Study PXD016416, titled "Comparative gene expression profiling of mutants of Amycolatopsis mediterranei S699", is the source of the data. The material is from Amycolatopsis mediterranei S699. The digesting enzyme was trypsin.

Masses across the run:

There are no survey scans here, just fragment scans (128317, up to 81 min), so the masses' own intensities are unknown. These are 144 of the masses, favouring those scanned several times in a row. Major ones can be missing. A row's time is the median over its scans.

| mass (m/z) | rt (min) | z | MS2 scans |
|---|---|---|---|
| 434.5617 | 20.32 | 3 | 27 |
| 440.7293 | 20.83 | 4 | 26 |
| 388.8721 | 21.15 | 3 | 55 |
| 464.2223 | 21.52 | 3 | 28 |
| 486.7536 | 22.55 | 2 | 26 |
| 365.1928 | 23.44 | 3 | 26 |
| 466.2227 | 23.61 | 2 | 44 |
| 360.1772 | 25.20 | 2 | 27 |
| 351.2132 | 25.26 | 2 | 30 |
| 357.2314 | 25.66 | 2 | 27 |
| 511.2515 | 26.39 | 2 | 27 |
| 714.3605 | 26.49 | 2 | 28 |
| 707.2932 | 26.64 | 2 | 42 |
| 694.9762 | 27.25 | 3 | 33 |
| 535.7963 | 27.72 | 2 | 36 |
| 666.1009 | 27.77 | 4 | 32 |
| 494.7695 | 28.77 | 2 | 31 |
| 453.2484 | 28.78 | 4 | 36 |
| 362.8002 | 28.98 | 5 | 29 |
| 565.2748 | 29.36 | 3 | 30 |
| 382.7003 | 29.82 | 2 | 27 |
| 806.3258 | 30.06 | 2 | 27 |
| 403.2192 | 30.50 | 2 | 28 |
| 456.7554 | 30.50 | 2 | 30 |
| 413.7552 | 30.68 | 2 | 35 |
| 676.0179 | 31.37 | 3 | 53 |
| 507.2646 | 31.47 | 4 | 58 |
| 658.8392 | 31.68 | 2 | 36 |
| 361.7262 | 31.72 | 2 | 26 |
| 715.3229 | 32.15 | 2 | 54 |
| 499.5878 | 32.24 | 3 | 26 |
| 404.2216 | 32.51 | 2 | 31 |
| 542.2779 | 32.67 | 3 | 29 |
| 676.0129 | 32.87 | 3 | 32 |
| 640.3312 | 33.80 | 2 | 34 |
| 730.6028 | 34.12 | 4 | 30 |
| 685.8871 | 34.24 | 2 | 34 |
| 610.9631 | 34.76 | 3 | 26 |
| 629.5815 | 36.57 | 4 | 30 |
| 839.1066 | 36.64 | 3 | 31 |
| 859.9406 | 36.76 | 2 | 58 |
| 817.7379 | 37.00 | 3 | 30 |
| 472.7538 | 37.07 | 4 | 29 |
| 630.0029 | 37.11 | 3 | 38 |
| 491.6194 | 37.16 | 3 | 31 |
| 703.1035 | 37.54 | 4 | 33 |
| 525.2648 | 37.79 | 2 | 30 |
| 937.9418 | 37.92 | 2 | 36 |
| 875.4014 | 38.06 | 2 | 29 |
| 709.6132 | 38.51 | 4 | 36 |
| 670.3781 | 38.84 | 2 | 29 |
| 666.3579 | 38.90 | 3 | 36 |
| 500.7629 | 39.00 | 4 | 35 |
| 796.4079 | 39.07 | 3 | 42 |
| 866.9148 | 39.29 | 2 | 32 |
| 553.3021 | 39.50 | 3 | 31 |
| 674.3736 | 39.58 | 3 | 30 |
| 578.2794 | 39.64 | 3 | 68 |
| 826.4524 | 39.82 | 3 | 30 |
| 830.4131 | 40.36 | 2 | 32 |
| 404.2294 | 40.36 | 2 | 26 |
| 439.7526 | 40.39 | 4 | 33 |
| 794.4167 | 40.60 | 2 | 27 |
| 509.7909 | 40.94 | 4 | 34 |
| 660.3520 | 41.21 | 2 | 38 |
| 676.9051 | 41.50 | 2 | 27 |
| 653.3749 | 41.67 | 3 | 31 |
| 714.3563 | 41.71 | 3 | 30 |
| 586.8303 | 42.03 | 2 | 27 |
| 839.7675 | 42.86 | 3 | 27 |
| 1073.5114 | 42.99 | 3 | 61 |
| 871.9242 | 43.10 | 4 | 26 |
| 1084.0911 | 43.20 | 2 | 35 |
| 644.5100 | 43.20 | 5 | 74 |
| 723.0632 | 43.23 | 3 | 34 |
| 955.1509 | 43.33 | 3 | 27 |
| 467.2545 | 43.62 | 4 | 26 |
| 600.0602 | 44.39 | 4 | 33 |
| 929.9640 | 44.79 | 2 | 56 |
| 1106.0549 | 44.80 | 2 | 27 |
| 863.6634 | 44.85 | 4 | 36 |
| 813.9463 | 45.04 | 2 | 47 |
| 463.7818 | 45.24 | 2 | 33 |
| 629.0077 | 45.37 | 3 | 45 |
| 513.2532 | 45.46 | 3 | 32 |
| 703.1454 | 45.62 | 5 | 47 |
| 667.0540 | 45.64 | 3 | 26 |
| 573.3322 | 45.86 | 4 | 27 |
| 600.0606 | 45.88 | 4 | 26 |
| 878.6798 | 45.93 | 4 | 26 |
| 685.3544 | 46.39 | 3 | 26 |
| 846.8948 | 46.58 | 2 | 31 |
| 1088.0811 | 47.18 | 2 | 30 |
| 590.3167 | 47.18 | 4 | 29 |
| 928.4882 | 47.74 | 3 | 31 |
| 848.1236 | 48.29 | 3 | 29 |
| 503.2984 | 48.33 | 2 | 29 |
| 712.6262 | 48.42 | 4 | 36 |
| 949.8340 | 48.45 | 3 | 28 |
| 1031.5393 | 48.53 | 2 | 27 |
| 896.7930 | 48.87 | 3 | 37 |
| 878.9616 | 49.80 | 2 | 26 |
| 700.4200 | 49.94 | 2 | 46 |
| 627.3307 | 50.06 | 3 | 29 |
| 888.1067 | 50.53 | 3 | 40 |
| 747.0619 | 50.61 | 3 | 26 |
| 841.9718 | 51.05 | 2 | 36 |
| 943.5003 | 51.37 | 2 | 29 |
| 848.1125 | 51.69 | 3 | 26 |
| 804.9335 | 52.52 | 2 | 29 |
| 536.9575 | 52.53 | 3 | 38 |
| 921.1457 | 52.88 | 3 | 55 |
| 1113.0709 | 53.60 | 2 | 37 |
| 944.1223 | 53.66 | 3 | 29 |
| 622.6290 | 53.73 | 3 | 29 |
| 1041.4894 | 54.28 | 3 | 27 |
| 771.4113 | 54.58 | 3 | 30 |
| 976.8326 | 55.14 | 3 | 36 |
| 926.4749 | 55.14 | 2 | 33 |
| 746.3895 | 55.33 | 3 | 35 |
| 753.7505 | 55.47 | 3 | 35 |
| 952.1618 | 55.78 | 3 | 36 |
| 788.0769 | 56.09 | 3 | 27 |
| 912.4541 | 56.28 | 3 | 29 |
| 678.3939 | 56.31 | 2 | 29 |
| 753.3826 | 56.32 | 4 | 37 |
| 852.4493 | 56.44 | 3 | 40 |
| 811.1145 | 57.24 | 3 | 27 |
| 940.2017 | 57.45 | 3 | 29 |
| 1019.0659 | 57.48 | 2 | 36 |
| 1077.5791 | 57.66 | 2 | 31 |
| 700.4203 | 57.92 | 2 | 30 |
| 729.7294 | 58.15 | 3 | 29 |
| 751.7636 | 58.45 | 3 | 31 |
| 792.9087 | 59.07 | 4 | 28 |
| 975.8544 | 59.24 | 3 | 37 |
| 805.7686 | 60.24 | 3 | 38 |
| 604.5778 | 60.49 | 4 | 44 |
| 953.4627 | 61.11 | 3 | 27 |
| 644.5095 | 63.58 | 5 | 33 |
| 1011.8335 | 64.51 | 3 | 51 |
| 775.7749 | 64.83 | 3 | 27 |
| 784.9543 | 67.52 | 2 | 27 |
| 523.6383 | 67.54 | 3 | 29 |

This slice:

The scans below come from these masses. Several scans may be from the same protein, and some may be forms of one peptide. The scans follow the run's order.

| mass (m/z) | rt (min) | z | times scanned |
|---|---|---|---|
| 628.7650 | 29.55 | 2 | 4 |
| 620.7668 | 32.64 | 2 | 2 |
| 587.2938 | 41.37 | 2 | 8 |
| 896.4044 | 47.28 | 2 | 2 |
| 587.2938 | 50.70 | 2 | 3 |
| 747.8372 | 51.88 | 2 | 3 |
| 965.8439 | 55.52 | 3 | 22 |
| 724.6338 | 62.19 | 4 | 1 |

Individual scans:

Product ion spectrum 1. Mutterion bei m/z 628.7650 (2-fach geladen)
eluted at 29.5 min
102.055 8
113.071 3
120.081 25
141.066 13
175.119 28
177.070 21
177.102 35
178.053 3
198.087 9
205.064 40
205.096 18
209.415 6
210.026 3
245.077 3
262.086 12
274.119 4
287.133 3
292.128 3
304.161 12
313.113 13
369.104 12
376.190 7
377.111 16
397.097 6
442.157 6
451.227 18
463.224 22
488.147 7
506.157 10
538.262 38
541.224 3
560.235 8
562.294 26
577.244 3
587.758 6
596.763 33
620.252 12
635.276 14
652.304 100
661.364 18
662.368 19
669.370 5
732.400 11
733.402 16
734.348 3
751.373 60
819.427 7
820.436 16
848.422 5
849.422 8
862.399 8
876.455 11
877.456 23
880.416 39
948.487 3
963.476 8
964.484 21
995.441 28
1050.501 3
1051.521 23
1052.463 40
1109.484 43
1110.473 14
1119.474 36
Candidate peptides: {"M[+15.9949]GGDEVNSFER": 0.99}
Marked peaks: 175.119 (y1), 304.161 (y2), 451.227 (y3), 538.262 (y4), 652.304 (y5), 751.373 (y6), 376.190 (y6 2+), 880.416 (y7), 995.441 (y8), 1052.463 (y9), 1109.484 (y10), 205.064 (b2), 262.086 (b3), 377.111 (b4), 506.157 (b5), 287.133 (y2-NH3), 635.276 (y5-NH3), 734.348 (y6-NH3), 862.399 (y7-H2O), 141.066 (b2-CH4SO), 198.087 (b3-CH4SO), 313.113 (b4-CH4SO), 442.157 (b5-CH4SO), 488.147 (b5-H2O), 541.224 (b6-CH4SO), 177.070 (a2), 596.763 (prec-CH4SO 2+), 620.252 (prec-NH3 2+), 245.077 (internal-DE), 102.055 (E immonium), 120.081 (F immonium)

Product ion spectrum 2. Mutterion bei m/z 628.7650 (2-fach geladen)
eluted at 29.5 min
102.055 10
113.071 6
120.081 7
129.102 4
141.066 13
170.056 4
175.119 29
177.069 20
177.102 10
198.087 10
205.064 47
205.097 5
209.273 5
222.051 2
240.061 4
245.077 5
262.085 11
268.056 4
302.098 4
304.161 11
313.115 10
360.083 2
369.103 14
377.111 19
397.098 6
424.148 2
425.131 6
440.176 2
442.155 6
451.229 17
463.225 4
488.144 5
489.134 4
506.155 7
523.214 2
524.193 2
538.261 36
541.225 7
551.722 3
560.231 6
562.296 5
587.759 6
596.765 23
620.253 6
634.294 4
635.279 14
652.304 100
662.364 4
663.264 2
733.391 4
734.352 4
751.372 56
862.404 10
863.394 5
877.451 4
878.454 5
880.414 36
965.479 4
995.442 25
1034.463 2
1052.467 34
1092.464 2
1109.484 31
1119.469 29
The same precursor as scan 1 and at about the same time. Recurring here: scan 1's y3, y4, y5, y6, y7, y8, y9 and y10.
Candidate peptides: {"M[+15.9949]GGDEVNSFER": 0.99}
Marked peaks: 175.119 (y1), 304.161 (y2), 451.229 (y3), 538.261 (y4), 652.304 (y5), 751.372 (y6), 880.414 (y7), 995.442 (y8), 1052.467 (y9), 1109.484 (y10), 205.064 (b2), 262.085 (b3), 377.111 (b4), 506.155 (b5), 634.294 (y5-H2O), 635.279 (y5-NH3), 734.352 (y6-NH3), 862.404 (y7-H2O), 863.394 (y7-NH3), 1092.464 (y10-NH3), 141.066 (b2-CH4SO), 198.087 (b3-CH4SO), 313.115 (b4-CH4SO), 442.155 (b5-CH4SO), 488.144 (b5-H2O), 541.225 (b6-CH4SO), 177.069 (a2), 596.765 (prec-CH4SO 2+), 620.253 (prec-NH3 2+), 245.077 (internal-DE), 302.098 (internal-GDE), 102.055 (E immonium), 120.081 (F immonium)

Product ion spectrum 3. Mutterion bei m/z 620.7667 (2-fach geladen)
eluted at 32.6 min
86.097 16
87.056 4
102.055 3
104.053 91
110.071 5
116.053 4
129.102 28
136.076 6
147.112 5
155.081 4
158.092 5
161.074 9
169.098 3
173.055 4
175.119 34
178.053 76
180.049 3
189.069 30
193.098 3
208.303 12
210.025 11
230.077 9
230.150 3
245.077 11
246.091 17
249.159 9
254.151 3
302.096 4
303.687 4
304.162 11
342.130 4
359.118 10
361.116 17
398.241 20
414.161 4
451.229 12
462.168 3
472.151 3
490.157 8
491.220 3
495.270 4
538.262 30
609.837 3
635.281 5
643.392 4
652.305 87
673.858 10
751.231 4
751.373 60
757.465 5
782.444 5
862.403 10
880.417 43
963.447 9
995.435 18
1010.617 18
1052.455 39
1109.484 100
Compared with scan 1, this peptide measures about 16.00 Da lighter. Recurring here: that scan's y3, y4, y5, y6, y7, y8, y9 and y10. Moved by the same mass: that scan's b2 to 189.069, b3 to 246.091, b4 to 361.116, b5 to 490.157.
Candidate peptides: {"MGGDEVNSFER": 0.99}
Marked peaks: 175.119 (y1), 304.162 (y2), 451.229 (y3), 538.262 (y4), 652.305 (y5), 751.373 (y6), 880.417 (y7), 995.435 (y8), 1052.455 (y9), 1109.484 (y10), 189.069 (b2), 246.091 (b3), 361.116 (b4), 490.157 (b5), 158.092 (y1-NH3), 635.281 (y5-NH3), 862.403 (y7-H2O), 472.151 (b5-H2O), 161.074 (a2), 462.168 (a5), 173.055 (internal-GD), 230.077 (internal-GGD), 245.077 (internal-DE), 302.096 (internal-GDE), 359.118 (internal-GGDE), 87.056 (N immonium), 102.055 (E immonium), 104.053 (M immonium)

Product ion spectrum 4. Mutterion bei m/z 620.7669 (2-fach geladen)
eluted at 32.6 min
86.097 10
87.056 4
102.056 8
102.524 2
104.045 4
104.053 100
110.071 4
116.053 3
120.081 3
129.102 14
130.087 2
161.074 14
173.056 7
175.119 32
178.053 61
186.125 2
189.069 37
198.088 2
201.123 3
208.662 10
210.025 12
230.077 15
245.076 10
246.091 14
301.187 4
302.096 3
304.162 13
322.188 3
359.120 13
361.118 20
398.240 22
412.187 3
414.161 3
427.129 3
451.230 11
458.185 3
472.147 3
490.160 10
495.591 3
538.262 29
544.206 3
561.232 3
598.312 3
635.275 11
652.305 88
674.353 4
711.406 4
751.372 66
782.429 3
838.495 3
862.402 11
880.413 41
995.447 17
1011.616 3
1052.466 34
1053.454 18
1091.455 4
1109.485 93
The same precursor as scan 3 and at about the same time. Recurring here: scan 3's y3, y4, y5, y6, y7, y8, y9 and y10.
Candidate peptides: {"MGGDEVNSFER": 0.99}
Marked peaks: 175.119 (y1), 304.162 (y2), 451.230 (y3), 538.262 (y4), 652.305 (y5), 751.372 (y6), 880.413 (y7), 995.447 (y8), 1052.466 (y9), 1109.485 (y10), 189.069 (b2), 246.091 (b3), 361.118 (b4), 490.160 (b5), 635.275 (y5-NH3), 862.402 (y7-H2O), 472.147 (b5-H2O), 161.074 (a2), 173.056 (internal-GD), 230.077 (internal-GGD), 245.076 (internal-DE), 302.096 (internal-GDE), 359.120 (internal-GGDE), 458.185 (internal-DEVN), 87.056 (N immonium), 102.056 (E immonium), 104.053 (M immonium), 120.081 (F immonium)

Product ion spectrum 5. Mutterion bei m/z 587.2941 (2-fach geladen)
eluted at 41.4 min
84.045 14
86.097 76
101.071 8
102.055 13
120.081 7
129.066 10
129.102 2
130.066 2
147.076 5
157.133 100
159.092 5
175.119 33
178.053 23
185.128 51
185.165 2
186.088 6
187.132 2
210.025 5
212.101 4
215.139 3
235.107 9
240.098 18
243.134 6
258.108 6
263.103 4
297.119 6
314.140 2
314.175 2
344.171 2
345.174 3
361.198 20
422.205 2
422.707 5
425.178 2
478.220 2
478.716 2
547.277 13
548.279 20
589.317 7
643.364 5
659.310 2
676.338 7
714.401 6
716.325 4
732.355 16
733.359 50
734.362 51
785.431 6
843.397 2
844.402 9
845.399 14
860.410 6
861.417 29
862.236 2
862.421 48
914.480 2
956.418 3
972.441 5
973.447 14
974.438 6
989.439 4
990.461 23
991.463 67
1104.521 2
Candidate peptides: {"ALEQGQWWR": 0.99}
Marked peaks: 175.119 (y1), 361.198 (y2), 547.277 (y3), 732.355 (y5), 860.410 (y6), 185.128 (b2), 344.171 (y2-NH3), 843.397 (y6-NH3), 157.133 (a2), 84.045 (E-H2O immonium), 86.097 (L/I immonium), 101.071 (Q immonium), 102.055 (E immonium), 159.092 (W immonium)

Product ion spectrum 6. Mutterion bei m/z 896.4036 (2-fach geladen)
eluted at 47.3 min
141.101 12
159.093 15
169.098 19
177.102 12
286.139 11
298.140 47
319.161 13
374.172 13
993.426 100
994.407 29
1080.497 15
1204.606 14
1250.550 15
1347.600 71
Candidate peptides: {"APEFPAWPQYDDAER": 0.90}
Marked peaks: 993.426 (y8), 1250.550 (y10), 1347.600 (y11), 169.098 (b2), 298.140 (b3), 141.101 (a2), 374.172 (internal-PEF), 159.093 (W immonium)

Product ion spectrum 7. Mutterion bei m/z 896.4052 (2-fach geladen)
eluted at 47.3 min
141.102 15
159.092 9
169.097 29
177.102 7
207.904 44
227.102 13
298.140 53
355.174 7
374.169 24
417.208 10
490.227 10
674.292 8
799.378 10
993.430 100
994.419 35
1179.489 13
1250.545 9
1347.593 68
The same precursor as scan 6 and at about the same time. Shared peaks include that scan's b2, b3, y8, y10 and y11.
Candidate peptides: {"APEFPAWPQYDDAER": 0.99}
Marked peaks: 490.227 (y4), 993.430 (y8), 1250.545 (y10), 1347.593 (y11), 169.097 (b2), 298.140 (b3), 799.378 (b7), 141.102 (a2), 227.102 (internal-PE), 355.174 (internal-PAW), 374.169 (internal-PEF), 159.092 (W immonium)

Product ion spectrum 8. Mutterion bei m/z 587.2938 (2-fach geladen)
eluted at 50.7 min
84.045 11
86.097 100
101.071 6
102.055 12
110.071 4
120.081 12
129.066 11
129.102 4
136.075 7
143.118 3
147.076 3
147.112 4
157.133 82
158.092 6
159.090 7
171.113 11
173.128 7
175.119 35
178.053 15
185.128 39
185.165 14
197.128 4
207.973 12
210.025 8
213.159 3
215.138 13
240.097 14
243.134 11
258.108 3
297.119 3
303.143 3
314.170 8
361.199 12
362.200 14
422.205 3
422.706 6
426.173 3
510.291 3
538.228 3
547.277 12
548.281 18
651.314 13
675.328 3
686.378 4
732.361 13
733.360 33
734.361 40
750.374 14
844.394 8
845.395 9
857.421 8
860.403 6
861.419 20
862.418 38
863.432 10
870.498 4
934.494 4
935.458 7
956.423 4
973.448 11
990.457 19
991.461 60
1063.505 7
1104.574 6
Same precursor as scan 5, but 9 min later. The peaks in common include that scan's b2, y1, y2, y3, y5 and y6.
Candidate peptides: {"ALEQGQWWR": 0.99}
Marked peaks: 175.119 (y1), 361.199 (y2), 547.277 (y3), 675.328 (y4), 732.361 (y5), 860.403 (y6), 185.128 (b2), 314.170 (b3), 158.092 (y1-NH3), 422.205 (y6-NH3 2+), 157.133 (a2), 84.045 (E-H2O immonium), 86.097 (L/I immonium), 101.071 (Q immonium), 102.055 (E immonium), 159.090 (W immonium)

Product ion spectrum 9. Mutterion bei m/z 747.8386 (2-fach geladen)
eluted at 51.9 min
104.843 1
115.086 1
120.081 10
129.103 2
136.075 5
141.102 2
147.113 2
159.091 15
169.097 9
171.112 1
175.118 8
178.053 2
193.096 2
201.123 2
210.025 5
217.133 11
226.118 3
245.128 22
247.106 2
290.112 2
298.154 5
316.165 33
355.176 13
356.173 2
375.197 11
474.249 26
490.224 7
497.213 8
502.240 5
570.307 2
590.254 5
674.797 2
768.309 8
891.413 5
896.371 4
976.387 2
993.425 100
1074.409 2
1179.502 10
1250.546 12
Compared with scan 7, this peptide measures about 297.13 Da lighter. Recurring here: that scan's y4, y8 and y10. Moved by the same mass: that scan's b7 to 502.240 (b4 here).
Candidate peptides: {"FPAWPQYDDAER": 0.99}
Marked peaks: 175.118 (y1), 375.197 (y3), 490.224 (y4), 768.309 (y6), 896.371 (y7), 993.425 (y8), 497.213 (y8 2+), 1179.502 (y9), 590.254 (y9 2+), 1250.546 (y10), 245.128 (b2), 316.165 (b3), 502.240 (b4), 298.154 (b3-H2O), 217.133 (a2), 474.249 (a4), 141.102 (internal-PA-CO), 169.097 (internal-PA), 226.118 (internal-PQ), 355.176 (internal-PAW), 120.081 (F immonium), 136.075 (Y immonium), 159.091 (W immonium)

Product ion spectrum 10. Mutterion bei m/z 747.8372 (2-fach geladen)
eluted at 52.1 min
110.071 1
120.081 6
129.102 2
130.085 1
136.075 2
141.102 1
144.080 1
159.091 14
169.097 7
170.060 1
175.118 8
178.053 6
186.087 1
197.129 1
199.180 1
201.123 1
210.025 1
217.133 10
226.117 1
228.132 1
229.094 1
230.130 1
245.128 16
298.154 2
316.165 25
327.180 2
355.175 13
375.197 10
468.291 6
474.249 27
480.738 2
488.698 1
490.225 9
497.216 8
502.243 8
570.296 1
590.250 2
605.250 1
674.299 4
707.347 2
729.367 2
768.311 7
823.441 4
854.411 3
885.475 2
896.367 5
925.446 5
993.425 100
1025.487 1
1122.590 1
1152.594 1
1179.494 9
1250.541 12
The same precursor as scan 9 and at about the same time. The peaks in common include that scan's y4, y6, y7, y8, y8 2+, y9, y9 2+ and y10.
Candidate peptides: {"FPAWPQYDDAER": 0.99}
Marked peaks: 175.118 (y1), 375.197 (y3), 490.225 (y4), 605.250 (y5), 768.311 (y6), 896.367 (y7), 993.425 (y8), 497.216 (y8 2+), 1179.494 (y9), 590.250 (y9 2+), 1250.541 (y10), 674.299 (y11 2+), 245.128 (b2), 316.165 (b3), 502.243 (b4), 488.698 (y8-NH3 2+), 298.154 (b3-H2O), 217.133 (a2), 474.249 (a4), 141.102 (internal-PA-CO), 169.097 (internal-PA), 226.117 (internal-PQ), 355.175 (internal-PAW), 120.081 (F immonium), 136.075 (Y immonium), 159.091 (W immonium)

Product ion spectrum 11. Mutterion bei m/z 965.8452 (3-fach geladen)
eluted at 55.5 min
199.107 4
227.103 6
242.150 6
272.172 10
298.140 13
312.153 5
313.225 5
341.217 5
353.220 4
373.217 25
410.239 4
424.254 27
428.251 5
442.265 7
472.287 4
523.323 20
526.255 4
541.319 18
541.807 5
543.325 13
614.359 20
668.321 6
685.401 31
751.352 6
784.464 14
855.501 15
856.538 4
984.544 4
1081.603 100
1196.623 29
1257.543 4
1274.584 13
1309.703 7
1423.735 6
Candidate peptides: {"LGAVTVPVDVDAATYNLDPEAVAAAVTPR": 0.99}
Marked peaks: 272.172 (y2), 373.217 (y3), 472.287 (y4), 543.325 (y5), 614.359 (y6), 685.401 (y7), 784.464 (y8), 855.501 (y9), 428.251 (y9 2+), 984.544 (y10), 1081.603 (y11), 1196.623 (y12), 1423.735 (y14), 242.150 (b3), 341.217 (b4), 442.265 (b5), 1309.703 (b14), 424.254 (b5-H2O), 523.323 (b6-H2O), 313.225 (a4), 199.107 (internal-TP), 227.103 (internal-PE), 298.140 (internal-PEA), 312.153 (internal-PVD)

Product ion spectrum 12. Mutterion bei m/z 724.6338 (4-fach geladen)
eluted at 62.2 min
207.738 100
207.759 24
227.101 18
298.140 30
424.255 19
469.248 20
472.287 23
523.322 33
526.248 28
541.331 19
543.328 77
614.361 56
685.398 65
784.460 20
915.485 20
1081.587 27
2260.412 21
The same neutral mass as scan 11, in a different charge state, but 7 min later. Shared peaks include scan 11's y4, y5, y6, y7, y8 and y11.
Candidate peptides: {"LGAVTVPVDVDAATYNLDPEAVAAAVTPR": 0.90}
Marked peaks: 472.287 (y4), 543.328 (y5), 614.361 (y6), 685.398 (y7), 784.460 (y8), 1081.587 (y11), 915.485 (y18 2+), 541.331 (b6), 424.255 (b5-H2O), 523.322 (b6-H2O), 227.101 (internal-PE), 298.140 (internal-PEA), 526.248 (internal-PVDVD)

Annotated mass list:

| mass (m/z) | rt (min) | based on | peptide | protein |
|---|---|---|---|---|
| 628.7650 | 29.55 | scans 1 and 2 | M[+15.9949]GGDEVNSFER | rifK |
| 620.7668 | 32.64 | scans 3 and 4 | MGGDEVNSFER | rifK |
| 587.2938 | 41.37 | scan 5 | ALEQGQWWR | rifK |
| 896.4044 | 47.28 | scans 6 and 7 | APEFPAWPQYDDAER | rifK |
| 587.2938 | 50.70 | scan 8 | ALEQGQWWR | rifK |
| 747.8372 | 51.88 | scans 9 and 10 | FPAWPQYDDAER | rifK |
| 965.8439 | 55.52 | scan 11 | LGAVTVPVDVDAATYNLDPEAVAAAVTPR | rifK |
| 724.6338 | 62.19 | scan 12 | LGAVTVPVDVDAATYNLDPEAVAAAVTPR | rifK |

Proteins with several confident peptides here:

- Scans 1, 2, 3, 4, 5, 6, 7, 8, 9, 10, 11 and 12: 5 peptides of 3-amino-5-hydroxybenzoate synthase (rifK, O52552). These scans cover residues 6-20, 26-45 and 98-126 of its 388 residues.